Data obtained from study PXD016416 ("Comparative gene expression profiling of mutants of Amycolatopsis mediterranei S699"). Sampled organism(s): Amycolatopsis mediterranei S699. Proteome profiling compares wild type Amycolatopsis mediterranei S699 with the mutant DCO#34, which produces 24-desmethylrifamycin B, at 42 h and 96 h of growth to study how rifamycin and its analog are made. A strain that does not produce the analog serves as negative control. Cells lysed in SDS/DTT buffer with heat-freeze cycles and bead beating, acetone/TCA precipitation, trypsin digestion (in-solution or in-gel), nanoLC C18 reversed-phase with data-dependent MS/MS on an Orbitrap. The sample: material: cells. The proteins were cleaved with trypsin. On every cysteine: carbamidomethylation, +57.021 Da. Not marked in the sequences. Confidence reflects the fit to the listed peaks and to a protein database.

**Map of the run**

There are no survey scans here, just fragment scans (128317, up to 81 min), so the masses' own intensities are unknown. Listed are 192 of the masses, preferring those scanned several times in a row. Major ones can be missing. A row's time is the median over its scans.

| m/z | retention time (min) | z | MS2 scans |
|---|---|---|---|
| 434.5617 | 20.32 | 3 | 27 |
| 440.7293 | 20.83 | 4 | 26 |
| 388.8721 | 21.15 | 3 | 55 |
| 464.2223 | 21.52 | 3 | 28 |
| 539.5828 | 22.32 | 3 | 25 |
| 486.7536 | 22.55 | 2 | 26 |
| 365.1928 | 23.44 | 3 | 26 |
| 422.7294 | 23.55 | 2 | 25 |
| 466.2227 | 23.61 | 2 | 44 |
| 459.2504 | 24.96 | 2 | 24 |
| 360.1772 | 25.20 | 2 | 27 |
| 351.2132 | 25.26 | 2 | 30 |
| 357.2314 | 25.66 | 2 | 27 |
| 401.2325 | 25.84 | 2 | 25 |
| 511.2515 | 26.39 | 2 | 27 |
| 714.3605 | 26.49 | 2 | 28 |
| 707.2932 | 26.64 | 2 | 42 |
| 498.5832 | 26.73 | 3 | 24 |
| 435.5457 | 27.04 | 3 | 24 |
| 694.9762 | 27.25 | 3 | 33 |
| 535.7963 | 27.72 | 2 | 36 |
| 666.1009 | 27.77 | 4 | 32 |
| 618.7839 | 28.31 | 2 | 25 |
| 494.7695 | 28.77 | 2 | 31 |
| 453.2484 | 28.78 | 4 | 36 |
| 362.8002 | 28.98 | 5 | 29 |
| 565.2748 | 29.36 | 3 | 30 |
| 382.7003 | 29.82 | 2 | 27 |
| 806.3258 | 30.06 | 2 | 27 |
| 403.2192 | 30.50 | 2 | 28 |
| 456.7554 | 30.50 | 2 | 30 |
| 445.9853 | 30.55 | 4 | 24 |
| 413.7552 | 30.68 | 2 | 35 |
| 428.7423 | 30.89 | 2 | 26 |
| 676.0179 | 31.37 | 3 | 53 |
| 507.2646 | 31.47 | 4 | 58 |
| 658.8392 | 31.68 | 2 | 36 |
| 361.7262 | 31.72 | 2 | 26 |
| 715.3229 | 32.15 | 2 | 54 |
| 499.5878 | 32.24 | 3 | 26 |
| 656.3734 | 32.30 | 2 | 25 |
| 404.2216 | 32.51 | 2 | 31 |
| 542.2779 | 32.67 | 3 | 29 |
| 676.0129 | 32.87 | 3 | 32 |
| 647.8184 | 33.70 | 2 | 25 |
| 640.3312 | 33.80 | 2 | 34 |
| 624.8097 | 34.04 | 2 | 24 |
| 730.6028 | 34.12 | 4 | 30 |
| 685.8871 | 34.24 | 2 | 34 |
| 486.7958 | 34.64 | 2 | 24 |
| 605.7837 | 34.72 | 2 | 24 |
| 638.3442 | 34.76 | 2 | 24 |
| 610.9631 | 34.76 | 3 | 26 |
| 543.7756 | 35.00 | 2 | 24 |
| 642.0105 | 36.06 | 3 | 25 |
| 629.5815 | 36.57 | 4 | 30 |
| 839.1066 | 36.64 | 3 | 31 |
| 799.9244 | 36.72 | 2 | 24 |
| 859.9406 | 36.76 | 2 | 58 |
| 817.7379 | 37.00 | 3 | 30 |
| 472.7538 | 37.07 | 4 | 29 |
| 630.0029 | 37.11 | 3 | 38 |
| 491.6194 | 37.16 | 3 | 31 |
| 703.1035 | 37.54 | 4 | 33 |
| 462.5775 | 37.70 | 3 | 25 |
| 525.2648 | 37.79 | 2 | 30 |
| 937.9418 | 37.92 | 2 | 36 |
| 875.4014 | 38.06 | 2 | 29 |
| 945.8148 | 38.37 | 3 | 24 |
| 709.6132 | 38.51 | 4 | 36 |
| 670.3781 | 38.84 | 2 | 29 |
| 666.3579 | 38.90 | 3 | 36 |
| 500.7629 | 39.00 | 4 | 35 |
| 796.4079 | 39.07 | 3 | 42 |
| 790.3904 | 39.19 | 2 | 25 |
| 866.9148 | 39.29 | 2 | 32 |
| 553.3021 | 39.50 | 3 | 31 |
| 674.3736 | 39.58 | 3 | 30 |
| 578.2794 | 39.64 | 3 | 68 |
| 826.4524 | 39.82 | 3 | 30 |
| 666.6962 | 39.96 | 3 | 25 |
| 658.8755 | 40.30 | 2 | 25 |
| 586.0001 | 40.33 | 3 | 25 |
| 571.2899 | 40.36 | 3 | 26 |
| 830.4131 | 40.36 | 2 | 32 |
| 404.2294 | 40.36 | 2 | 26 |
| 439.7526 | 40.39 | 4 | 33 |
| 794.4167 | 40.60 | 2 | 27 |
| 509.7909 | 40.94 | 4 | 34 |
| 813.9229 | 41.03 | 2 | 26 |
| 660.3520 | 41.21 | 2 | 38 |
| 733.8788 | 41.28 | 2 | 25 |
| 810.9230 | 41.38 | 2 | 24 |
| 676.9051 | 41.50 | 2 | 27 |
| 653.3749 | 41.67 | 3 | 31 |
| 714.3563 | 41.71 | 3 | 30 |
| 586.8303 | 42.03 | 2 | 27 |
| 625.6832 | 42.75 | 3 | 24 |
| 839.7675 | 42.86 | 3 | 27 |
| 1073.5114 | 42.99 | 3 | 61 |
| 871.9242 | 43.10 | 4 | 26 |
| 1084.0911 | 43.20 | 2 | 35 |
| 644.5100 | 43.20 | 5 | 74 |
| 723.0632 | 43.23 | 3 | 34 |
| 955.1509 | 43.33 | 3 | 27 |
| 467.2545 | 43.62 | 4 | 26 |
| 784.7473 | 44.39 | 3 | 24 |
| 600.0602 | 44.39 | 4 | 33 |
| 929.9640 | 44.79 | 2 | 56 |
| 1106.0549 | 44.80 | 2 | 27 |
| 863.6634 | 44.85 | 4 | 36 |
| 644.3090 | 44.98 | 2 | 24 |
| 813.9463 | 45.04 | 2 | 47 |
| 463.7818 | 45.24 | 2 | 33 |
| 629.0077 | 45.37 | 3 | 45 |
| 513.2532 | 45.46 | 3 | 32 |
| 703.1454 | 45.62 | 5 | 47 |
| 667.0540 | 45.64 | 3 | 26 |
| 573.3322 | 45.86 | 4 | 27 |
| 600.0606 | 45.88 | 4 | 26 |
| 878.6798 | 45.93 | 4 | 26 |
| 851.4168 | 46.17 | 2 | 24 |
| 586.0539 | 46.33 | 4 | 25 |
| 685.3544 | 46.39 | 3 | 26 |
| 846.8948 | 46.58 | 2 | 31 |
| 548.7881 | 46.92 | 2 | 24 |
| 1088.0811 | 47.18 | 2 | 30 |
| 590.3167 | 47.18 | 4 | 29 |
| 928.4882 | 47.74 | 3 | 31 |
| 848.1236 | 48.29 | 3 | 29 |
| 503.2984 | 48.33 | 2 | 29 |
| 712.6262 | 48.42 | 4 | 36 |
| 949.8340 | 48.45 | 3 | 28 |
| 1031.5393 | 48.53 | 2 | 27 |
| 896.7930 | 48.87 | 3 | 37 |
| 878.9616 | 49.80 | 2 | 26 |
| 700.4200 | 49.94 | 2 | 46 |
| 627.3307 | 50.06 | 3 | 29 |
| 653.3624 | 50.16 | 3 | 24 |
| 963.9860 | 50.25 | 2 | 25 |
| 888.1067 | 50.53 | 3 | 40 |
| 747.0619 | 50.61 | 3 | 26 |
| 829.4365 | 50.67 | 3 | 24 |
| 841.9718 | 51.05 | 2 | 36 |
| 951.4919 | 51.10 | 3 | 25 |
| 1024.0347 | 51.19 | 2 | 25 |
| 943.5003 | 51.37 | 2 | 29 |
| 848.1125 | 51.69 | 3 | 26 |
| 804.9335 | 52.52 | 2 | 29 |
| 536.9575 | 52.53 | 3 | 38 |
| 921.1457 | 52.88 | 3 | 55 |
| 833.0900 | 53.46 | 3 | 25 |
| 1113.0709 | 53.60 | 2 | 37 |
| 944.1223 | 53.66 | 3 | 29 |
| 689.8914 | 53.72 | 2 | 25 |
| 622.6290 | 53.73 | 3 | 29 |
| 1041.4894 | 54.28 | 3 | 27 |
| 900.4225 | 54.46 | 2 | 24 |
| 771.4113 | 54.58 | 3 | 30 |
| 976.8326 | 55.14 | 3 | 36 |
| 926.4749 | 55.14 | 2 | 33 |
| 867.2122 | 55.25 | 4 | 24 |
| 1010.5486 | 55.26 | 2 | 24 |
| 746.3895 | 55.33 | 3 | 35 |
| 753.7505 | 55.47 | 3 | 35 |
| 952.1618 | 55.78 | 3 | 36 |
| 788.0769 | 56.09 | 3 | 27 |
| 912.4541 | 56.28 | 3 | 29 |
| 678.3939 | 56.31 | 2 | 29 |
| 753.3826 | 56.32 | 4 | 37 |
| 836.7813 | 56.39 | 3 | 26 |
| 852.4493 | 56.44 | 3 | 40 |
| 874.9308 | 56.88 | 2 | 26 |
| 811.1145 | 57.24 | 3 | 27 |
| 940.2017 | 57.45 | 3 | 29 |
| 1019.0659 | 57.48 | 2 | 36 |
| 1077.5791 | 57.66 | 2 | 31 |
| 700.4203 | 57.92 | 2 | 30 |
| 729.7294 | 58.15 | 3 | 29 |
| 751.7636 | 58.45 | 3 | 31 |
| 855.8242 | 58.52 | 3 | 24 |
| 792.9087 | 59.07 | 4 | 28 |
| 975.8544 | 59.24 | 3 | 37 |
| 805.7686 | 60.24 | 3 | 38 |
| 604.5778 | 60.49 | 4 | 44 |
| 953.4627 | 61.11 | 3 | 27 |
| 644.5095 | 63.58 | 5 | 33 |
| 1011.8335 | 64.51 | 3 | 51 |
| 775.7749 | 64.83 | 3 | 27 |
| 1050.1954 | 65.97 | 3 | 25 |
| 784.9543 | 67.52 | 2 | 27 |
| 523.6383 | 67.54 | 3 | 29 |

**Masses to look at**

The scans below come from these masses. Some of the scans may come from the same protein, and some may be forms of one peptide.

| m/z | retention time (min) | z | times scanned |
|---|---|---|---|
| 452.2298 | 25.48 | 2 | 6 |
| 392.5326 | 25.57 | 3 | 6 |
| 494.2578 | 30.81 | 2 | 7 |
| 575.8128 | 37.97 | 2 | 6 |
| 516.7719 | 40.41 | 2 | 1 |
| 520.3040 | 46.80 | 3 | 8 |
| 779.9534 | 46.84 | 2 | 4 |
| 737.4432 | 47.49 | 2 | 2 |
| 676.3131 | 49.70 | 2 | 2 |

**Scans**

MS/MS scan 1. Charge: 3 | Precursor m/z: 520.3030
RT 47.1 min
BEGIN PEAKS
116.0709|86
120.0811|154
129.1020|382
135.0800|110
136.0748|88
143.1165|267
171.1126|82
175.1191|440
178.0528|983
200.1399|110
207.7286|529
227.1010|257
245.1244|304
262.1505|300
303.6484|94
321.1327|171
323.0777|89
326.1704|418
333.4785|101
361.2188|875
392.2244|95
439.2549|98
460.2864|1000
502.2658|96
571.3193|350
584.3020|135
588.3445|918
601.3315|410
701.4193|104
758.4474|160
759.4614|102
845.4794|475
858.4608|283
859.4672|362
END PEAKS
Suggested sequence: KFPEVLSGLQVVSR
Probability: 99%
Other candidates: n/a
From: Alpha-ketoglutarate decarboxylase (kgd, A0A9R0P5B5)
Explained peaks:
  175.1191 y1 +R
  262.1505 y2 +S
  361.2188 y3 +V
  460.2864 y4 +V
  588.3445 y5 +Q
  701.4193 y6 +L
  758.4474 y7 +G
  845.4794 y8 +S
  502.2658 b4
  601.3315 b5 +V
  858.4608 b8 +LSG
  245.1244 y2-NH3
  571.3193 y5-NH3
  584.3020 b5-NH3
  392.2244 b7-H2O++
  143.1165 internal-GL-CO
  171.1126 internal-GL
  227.1010 internal-PE
  326.1704 internal-PEV
  439.2549 internal-PEVL
  120.0811 imm F

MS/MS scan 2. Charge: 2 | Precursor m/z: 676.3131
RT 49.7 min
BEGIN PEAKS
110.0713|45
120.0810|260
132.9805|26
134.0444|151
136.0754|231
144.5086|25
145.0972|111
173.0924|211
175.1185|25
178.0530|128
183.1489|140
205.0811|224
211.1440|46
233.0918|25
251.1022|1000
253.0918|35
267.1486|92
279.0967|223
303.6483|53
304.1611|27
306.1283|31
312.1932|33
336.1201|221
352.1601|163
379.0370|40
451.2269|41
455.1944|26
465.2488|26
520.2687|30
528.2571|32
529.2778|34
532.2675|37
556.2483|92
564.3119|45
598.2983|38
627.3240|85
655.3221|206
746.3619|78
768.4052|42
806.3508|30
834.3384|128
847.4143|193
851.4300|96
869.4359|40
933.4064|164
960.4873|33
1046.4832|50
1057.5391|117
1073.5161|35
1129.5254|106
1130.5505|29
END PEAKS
Suggested sequence: unidentified

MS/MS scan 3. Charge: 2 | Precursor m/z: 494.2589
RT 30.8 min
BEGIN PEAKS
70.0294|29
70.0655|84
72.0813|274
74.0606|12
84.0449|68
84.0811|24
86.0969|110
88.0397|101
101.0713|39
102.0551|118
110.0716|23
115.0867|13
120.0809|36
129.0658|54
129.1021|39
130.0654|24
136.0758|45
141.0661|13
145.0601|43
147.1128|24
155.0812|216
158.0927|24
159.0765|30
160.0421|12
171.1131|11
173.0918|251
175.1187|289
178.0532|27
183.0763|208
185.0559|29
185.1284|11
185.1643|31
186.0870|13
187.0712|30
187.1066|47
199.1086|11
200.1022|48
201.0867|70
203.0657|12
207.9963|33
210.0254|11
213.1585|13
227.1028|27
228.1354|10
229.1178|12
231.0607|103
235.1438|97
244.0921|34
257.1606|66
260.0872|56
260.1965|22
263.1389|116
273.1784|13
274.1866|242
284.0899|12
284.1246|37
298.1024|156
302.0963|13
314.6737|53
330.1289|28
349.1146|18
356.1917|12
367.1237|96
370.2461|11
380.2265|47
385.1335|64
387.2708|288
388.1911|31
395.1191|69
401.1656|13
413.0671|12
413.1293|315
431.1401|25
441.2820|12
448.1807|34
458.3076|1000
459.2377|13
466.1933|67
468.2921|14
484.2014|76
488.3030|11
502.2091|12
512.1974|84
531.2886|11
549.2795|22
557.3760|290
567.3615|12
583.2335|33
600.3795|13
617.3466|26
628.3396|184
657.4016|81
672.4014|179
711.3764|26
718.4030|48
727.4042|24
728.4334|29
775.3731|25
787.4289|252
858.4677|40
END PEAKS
Suggested sequence: EADDVAIVR
Probability: 99%
Other candidates: n/a
From: Alpha-ketoglutarate decarboxylase (kgd, A0A9R0P5B5)
Explained peaks:
  175.1187 y1 +R
  274.1866 y2 +V
  387.2708 y3 +I
  458.3076 y4 +A
  557.3760 y5 +V
  672.4014 y6 +D
  787.4289 y7 +D
  858.4677 y8 +A
  201.0867 b2 +EA
  431.1401 b4 +DD
  158.0927 y1-NH3
  257.1606 y2-NH3
  370.2461 y3-NH3
  441.2820 y4-NH3
  183.0763 b2-H2O
  298.1024 b3-H2O
  413.1293 b4-H2O
  512.1974 b5-H2O
  583.2335 b6-H2O
  102.0551 a1
  173.0918 a2
  159.0765 internal-AD-CO
  171.1131 internal-VA
  185.1284 internal-AI
  185.1643 internal-IV-CO
  187.0712 internal-AD
  203.0657 internal-DD-CO
  213.1585 internal-IV
  231.0607 internal-DD
  302.0963 internal-ADD
  330.1289 internal-DDV
  401.1656 internal-ADDV
  72.0813 imm V
  84.0449 imm E-H2O
  86.0969 imm L/I
  88.0397 imm D

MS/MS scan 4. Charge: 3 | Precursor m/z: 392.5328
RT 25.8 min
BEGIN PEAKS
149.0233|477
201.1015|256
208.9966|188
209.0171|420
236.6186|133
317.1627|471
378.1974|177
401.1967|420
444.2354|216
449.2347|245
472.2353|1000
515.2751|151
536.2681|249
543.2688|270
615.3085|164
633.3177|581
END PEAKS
Suggested sequence: RPM(+15.99)AAPSAGSSK
Probability: 99%
Other candidates: n/a
From: Alpha-ketoglutarate decarboxylase (kgd, A0A9R0P5B5)
Explained peaks:
  378.1974 y4
  449.2347 y5 +A
  536.2681 y6 +S
  633.3177 y7 +P
  317.1627 y7++
  401.1967 b3 +RPM(+15.99)
  201.1015 b3++
  472.2353 b4 +A
  236.6186 b4++
  543.2688 b5 +A
  615.3085 y7-H2O
  444.2354 a4
  515.2751 a5

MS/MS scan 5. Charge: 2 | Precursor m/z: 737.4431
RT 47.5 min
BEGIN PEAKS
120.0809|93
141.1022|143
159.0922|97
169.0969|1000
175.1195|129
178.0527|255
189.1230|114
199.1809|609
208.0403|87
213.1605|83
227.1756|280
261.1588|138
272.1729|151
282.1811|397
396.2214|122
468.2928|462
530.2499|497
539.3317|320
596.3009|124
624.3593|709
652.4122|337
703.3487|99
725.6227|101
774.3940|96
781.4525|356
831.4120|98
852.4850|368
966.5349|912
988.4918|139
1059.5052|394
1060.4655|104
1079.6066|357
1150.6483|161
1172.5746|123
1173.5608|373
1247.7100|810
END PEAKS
Suggested sequence: LIPAINAELAPVPR
Probability: 99%
Other candidates: n/a
From: TetR family transcriptional regulator (RAM_05655, A0A9R0NS54)
Explained peaks:
  175.1195 y1 +R
  272.1729 y2 +P
  468.2928 y4 +PV
  539.3317 y5 +A
  652.4122 y6 +L
  781.4525 y7 +E
  852.4850 y8 +A
  966.5349 y9 +N
  1079.6066 y10 +I
  1150.6483 y11 +A
  1247.7100 y12 +P
  624.3593 y12++
  227.1756 b2 +LI
  199.1809 a2
  141.1022 internal-PA-CO
  169.0969 internal-PA
  282.1811 internal-IPA
  396.2214 internal-PAIN
  596.3009 internal-PAINAE

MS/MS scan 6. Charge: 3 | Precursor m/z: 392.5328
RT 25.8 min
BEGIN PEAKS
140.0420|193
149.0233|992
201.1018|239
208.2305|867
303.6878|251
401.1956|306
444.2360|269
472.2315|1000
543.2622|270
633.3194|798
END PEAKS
The same precursor as scan 4 and at about the same time. Recurring here: that scan's b3, b3++, b4, b5 and y7.
Suggested sequence: RPM(+15.99)AAPSAGSSK
Probability: 90%
Other candidates: n/a
From: Alpha-ketoglutarate decarboxylase (kgd, A0A9R0P5B5)
Explained peaks:
  633.3194 y7
  401.1956 b3 +RPM(+15.99)
  201.1018 b3++
  472.2315 b4 +A
  543.2622 b5 +A
  444.2360 a4

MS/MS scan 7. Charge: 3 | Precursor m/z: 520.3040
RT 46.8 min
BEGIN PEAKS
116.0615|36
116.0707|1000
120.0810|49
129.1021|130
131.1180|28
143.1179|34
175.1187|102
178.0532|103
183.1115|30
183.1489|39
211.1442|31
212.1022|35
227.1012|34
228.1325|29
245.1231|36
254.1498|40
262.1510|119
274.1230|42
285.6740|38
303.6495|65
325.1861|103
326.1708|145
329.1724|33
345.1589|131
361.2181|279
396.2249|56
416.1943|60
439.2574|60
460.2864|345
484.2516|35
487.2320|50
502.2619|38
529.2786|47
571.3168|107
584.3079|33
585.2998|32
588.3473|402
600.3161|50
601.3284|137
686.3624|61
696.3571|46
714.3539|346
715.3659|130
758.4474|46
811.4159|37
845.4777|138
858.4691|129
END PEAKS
Same precursor as scan 1 and at about the same time. The peaks in common include scan 1's b8, y1, y2, y3, y4, y5, y7 and y8.
Suggested sequence: KFPEVLSGLQVVSR
Probability: 99%
Other candidates: n/a
From: Alpha-ketoglutarate decarboxylase (kgd, A0A9R0P5B5)
Explained peaks:
  175.1187 y1 +R
  262.1510 y2 +S
  361.2181 y3 +V
  460.2864 y4 +V
  588.3473 y5 +Q
  758.4474 y7 +GL
  845.4777 y8 +S
  502.2619 b4
  601.3284 b5 +V
  858.4691 b8 +LSG
  245.1231 y2-NH3
  571.3168 y5-NH3
  285.6740 y5-H2O++
  484.2516 b4-H2O
  584.3079 b5-NH3
  326.1708 internal-PEV
  120.0810 imm F

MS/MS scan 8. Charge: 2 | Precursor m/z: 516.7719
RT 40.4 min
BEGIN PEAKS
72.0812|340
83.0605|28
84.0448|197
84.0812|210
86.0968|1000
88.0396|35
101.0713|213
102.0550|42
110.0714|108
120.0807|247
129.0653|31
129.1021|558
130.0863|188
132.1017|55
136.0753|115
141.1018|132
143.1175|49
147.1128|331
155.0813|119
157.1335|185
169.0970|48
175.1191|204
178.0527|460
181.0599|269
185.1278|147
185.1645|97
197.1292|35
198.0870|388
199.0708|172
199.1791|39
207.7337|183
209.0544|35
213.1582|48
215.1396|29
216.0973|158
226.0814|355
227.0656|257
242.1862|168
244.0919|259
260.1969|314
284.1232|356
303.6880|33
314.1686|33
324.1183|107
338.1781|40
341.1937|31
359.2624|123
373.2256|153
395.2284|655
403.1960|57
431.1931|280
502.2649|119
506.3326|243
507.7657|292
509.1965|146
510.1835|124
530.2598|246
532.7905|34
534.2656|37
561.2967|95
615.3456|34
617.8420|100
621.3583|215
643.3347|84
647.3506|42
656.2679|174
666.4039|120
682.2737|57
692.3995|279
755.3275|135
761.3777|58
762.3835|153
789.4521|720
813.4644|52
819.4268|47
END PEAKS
Suggested sequence: QDPADFVLK
Probability: 99%
Other candidates: n/a
From: Peptidyl-tRNA hydrolase (pth, A0A9R0UDG9)
Explained peaks:
  147.1128 y1 +K
  260.1969 y2 +L
  359.2624 y3 +V
  506.3326 y4 +F
  621.3583 y5 +D
  692.3995 y6 +A
  789.4521 y7 +P
  395.2284 y7++
  244.0919 b2 +QD
  129.1021 y1-H2O
  130.0863 y1-NH3
  242.1862 y2-H2O
  226.0814 b2-H2O
  227.0656 b2-NH3
  324.1183 b3-NH3
  509.1965 b5-H2O
  510.1835 b5-NH3
  656.2679 b6-H2O
  755.3275 b7-H2O
  101.0713 a1
  216.0973 a2
  507.7657 prec-H2O++
  141.1018 internal-PA-CO
  169.0970 internal-PA
  185.1645 internal-VL-CO
  213.1582 internal-VL
  284.1232 internal-DPA
  431.1931 internal-PADF
  530.2598 internal-PADFV
  72.0812 imm V
  84.0448 imm Q-NH3
  84.0812 imm K-NH3
  86.0968 imm L/I
  88.0396 imm D
  120.0807 imm F

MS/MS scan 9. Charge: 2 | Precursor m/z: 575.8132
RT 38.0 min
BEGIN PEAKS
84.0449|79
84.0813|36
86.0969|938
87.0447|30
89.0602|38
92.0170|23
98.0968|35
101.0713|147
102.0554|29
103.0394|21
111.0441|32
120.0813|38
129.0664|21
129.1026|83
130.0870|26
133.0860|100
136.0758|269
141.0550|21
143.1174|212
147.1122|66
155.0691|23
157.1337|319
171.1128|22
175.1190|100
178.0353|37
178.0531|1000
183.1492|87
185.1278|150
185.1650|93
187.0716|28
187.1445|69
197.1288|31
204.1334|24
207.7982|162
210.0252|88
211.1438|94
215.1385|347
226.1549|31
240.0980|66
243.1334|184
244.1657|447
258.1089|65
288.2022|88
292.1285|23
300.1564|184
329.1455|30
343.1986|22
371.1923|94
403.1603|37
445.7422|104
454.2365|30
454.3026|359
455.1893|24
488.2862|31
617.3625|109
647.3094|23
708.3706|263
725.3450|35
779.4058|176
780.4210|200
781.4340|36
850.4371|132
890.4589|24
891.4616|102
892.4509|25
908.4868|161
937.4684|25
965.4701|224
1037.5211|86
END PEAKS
Suggested sequence: IEQYYPLPK
Probability: 99%
Other candidates: n/a
From: Alpha-ketoglutarate decarboxylase (kgd, A0A9R0P5B5)
Explained peaks:
  147.1122 y1 +K
  244.1657 y2 +P
  454.3026 y4 +PL
  617.3625 y5 +Y
  780.4210 y6 +Y
  908.4868 y7 +Q
  1037.5211 y8 +E
  243.1334 b2 +IE
  371.1923 b3 +Q
  129.1026 y1-H2O
  130.0870 y1-NH3
  226.1549 y2-H2O
  891.4616 y7-NH3
  215.1385 a2
  343.1986 a3
  183.1492 internal-PL-CO
  211.1438 internal-PL
  240.0980 internal-EQ-H2O
  258.1089 internal-EQ
  292.1285 internal-QY
  455.1893 internal-QYY
  84.0449 imm E-H2O
  84.0813 imm K-NH3
  86.0969 imm L/I
  101.0713 imm Q
  102.0554 imm E
  136.0758 imm Y

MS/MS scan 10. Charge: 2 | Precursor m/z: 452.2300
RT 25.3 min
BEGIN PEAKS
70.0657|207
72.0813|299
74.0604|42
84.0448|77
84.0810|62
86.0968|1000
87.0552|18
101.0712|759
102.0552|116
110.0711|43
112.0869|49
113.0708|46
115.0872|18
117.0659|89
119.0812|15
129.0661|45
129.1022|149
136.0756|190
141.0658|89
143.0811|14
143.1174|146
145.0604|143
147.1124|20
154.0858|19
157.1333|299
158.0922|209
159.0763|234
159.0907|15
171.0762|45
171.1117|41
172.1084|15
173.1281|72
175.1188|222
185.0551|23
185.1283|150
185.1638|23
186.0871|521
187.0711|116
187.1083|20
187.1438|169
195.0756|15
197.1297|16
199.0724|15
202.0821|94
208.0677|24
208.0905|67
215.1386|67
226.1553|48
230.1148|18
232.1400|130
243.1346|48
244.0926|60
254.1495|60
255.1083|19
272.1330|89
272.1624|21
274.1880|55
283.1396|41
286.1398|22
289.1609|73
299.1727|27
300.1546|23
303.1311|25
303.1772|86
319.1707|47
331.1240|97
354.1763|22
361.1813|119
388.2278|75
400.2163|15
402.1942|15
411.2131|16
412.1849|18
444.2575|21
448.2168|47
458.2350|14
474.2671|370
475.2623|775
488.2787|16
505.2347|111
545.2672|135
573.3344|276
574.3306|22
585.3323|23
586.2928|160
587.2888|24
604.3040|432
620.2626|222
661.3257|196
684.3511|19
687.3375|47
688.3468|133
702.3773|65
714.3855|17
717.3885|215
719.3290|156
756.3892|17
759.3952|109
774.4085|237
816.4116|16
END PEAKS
Suggested sequence: SGGEVLEGR
Probability: 99%
Other candidates: n/a
From: Peptidyl-tRNA hydrolase (pth, A0A9R0UDG9)
Explained peaks:
  175.1188 y1 +R
  232.1400 y2 +G
  361.1813 y3 +E
  474.2671 y4 +L
  573.3344 y5 +V
  702.3773 y6 +E
  759.3952 y7 +G
  816.4116 y8 +G
  145.0604 b2 +SG
  202.0821 b3 +G
  331.1240 b4 +E
  158.0922 y1-NH3
  412.1849 b5-H2O
  117.0659 a2
  303.1311 a4
  244.0926 internal-GGE
  286.1398 internal-GEV
  300.1546 internal-LEG
  72.0813 imm V
  84.0448 imm E-H2O
  86.0968 imm L/I
  102.0552 imm E
  112.0869 imm R-NH3

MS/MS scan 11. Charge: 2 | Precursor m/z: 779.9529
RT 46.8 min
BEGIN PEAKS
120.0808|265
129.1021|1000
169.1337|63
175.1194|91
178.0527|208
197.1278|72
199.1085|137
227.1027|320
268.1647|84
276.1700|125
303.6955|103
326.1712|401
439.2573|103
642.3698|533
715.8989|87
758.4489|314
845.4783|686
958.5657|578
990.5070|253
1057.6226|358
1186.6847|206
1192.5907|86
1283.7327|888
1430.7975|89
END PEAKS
The same neutral mass as scan 7, at another charge and at about the same time. Recurring here: that scan's y1, y7 and y8.
Suggested sequence: KFPEVLSGLQVVSR
Probability: 99%
Other candidates: n/a
From: Alpha-ketoglutarate decarboxylase (kgd, A0A9R0P5B5)
Explained peaks:
  175.1194 y1 +R
  758.4489 y7
  845.4783 y8 +S
  958.5657 y9 +L
  1057.6226 y10 +V
  1186.6847 y11 +E
  1283.7327 y12 +P
  642.3698 y12++
  1430.7975 y13 +F
  715.8989 y13++
  276.1700 b2 +KF
  199.1085 internal-PE-CO
  227.1027 internal-PE
  326.1712 internal-PEV
  439.2573 internal-PEVL
  120.0808 imm F

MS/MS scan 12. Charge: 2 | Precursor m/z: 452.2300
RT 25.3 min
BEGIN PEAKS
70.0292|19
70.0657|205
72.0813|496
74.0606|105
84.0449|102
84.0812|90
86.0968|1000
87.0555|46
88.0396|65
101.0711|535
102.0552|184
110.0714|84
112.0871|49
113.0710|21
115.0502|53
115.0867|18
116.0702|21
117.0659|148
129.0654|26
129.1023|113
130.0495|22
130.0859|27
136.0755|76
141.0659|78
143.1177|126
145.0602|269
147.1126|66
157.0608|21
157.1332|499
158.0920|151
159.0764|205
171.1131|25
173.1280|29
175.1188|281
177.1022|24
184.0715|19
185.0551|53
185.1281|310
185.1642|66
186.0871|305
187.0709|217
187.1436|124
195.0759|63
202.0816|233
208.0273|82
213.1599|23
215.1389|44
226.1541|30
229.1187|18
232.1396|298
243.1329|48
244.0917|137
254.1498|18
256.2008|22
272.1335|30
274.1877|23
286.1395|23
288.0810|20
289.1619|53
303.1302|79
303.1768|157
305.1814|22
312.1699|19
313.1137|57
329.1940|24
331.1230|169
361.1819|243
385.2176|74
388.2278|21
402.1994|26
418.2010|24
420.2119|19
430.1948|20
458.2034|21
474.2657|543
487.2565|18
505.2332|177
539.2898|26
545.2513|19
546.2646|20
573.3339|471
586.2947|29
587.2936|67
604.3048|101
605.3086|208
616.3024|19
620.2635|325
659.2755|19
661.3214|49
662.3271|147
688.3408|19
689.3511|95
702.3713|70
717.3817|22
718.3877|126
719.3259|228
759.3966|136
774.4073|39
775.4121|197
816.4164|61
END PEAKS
The same precursor as scan 10 and at about the same time. Shared peaks include that scan's y1, y2, y3, y4, y5, y6, y7 and y8.
Suggested sequence: SGGEVLEGR
Probability: 99%
Other candidates: n/a
From: Peptidyl-tRNA hydrolase (pth, A0A9R0UDG9)
Explained peaks:
  175.1188 y1 +R
  232.1396 y2 +G
  361.1819 y3 +E
  474.2657 y4 +L
  573.3339 y5 +V
  702.3713 y6 +E
  759.3966 y7 +G
  816.4164 y8 +G
  145.0602 b2 +SG
  202.0816 b3 +G
  331.1230 b4 +E
  430.1948 b5 +V
  158.0920 y1-NH3
  184.0715 b3-H2O
  313.1137 b4-H2O
  117.0659 a2
  303.1302 a4
  402.1994 a5
  244.0917 internal-GGE
  286.1395 internal-GEV
  72.0813 imm V
  84.0449 imm E-H2O
  86.0968 imm L/I
  102.0552 imm E
  112.0871 imm R-NH3

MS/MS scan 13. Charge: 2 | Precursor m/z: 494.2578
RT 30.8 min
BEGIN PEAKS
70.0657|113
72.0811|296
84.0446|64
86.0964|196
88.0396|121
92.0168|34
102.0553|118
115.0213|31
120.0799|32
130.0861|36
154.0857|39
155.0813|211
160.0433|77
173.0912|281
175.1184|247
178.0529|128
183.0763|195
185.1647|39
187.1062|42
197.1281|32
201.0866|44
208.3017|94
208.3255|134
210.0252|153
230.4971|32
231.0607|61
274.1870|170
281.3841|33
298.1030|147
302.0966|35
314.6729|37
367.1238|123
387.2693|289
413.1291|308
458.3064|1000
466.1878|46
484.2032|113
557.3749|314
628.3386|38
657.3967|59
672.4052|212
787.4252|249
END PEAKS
The same precursor as scan 3 and at about the same time. The peaks in common include scan 3's b2, y1, y2, y3, y4, y5, y6 and y7.
Suggested sequence: EADDVAIVR
Probability: 99%
Other candidates: n/a
From: Alpha-ketoglutarate decarboxylase (kgd, A0A9R0P5B5)
Explained peaks:
  175.1184 y1 +R
  274.1870 y2 +V
  387.2693 y3 +I
  458.3064 y4 +A
  557.3749 y5 +V
  672.4052 y6 +D
  787.4252 y7 +D
  201.0866 b2 +EA
  183.0763 b2-H2O
  298.1030 b3-H2O
  413.1291 b4-H2O
  102.0553 a1
  173.0912 a2
  231.0607 internal-DD
  302.0966 internal-ADD
  72.0811 imm V
  84.0446 imm E-H2O
  86.0964 imm L/I
  88.0396 imm D

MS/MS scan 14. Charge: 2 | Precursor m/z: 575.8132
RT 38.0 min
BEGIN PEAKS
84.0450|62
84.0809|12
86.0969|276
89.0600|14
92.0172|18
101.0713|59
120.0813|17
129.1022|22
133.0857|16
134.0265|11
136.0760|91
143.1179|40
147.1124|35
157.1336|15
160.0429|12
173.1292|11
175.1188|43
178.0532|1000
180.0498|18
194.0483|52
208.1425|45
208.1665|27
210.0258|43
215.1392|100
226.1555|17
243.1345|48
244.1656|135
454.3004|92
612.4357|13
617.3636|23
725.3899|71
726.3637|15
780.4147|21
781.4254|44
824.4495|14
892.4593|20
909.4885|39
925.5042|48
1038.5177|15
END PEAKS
Same precursor as scan 9 and at about the same time. The peaks in common include that scan's b2, y1, y2, y4, y5 and y6.
Suggested sequence: IEQYYPLPK
Probability: 99%
Other candidates: n/a
From: Alpha-ketoglutarate decarboxylase (kgd, A0A9R0P5B5)
Explained peaks:
  147.1124 y1 +K
  244.1656 y2 +P
  454.3004 y4 +PL
  617.3636 y5 +Y
  780.4147 y6 +Y
  243.1345 b2 +IE
  129.1022 y1-H2O
  226.1555 y2-H2O
  215.1392 a2
  84.0450 imm E-H2O
  84.0809 imm K-NH3
  86.0969 imm L/I
  101.0713 imm Q
  136.0760 imm Y

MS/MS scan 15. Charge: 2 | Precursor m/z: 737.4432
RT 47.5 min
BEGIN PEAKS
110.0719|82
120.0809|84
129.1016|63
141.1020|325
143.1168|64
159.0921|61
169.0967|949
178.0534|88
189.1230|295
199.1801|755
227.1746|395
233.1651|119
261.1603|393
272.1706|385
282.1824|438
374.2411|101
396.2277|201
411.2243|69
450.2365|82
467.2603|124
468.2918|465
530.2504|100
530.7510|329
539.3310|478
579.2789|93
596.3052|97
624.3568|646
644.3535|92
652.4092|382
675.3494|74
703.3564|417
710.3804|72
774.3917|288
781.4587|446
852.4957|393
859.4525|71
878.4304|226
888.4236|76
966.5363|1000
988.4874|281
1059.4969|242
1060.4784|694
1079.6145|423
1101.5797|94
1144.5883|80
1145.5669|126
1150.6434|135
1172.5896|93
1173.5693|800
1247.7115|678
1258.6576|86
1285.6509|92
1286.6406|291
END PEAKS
Same precursor as scan 5 and at about the same time. Shared peaks include that scan's y6, y7, y8, y9, y10, y11, y12 and y12++.
Suggested sequence: LIPAINAELAPVPR
Probability: 99%
Other candidates: n/a
From: TetR family transcriptional regulator (RAM_05655, A0A9R0NS54)
Explained peaks:
  272.1706 y2 +PR
  468.2918 y4 +PV
  539.3310 y5 +A
  652.4092 y6 +L
  781.4587 y7 +E
  852.4957 y8 +A
  966.5363 y9 +N
  1079.6145 y10 +I
  1150.6434 y11 +A
  1247.7115 y12 +P
  624.3568 y12++
  227.1746 b2 +LI
  199.1801 a2
  141.1020 internal-PA-CO
  169.0967 internal-PA
  282.1824 internal-IPA
  411.2243 internal-ELAP
  467.2603 internal-PAINA
  596.3052 internal-PAINAE

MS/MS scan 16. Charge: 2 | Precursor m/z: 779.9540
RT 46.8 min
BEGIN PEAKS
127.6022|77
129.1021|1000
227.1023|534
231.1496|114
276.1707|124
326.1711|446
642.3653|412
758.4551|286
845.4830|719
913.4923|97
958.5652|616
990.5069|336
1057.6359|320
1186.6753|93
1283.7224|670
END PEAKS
The same precursor as scan 11 and at about the same time. Shared peaks include scan 11's b2, y7, y8, y9, y10, y11, y12 and y12++.
Suggested sequence: KFPEVLSGLQVVSR
Probability: 90%
Other candidates: n/a
From: Alpha-ketoglutarate decarboxylase (kgd, A0A9R0P5B5)
Explained peaks:
  758.4551 y7
  845.4830 y8 +S
  958.5652 y9 +L
  1057.6359 y10 +V
  1186.6753 y11 +E
  1283.7224 y12 +P
  642.3653 y12++
  276.1707 b2 +KF
  227.1023 internal-PE
  326.1711 internal-PEV

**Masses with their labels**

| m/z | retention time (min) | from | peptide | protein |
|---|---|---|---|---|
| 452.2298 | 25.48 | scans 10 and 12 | SGGEVLEGR | pth |
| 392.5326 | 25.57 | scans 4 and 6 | RPM(+15.99)AAPSAGSSK | kgd |
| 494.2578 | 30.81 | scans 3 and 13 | EADDVAIVR | kgd |
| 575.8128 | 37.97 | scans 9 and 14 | IEQYYPLPK | kgd |
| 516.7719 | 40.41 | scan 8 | QDPADFVLK | pth |
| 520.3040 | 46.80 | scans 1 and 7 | KFPEVLSGLQVVSR | kgd |
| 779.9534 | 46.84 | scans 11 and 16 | KFPEVLSGLQVVSR | kgd |
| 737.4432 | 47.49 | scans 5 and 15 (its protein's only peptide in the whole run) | LIPAINAELAPVPR | TetR family transcriptional regulator (A0A9R0NS54) (rests on one peptide) |
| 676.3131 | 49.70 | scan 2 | no label | - |

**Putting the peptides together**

- Scans 1, 3, 4, 6, 7, 9, 11, 13, 14 and 16: 4 peptides of Alpha-ketoglutarate decarboxylase (kgd, A0A9R0P5B5). These scans cover residues 1139-1156 and 1195-1220 of its 1235 residues.
- Scans 8, 10 and 12: 2 peptides of Peptidyl-tRNA hydrolase (pth, A0A9R0UDG9). These scans cover residues 52-60 and 150-158 of its 197 residues.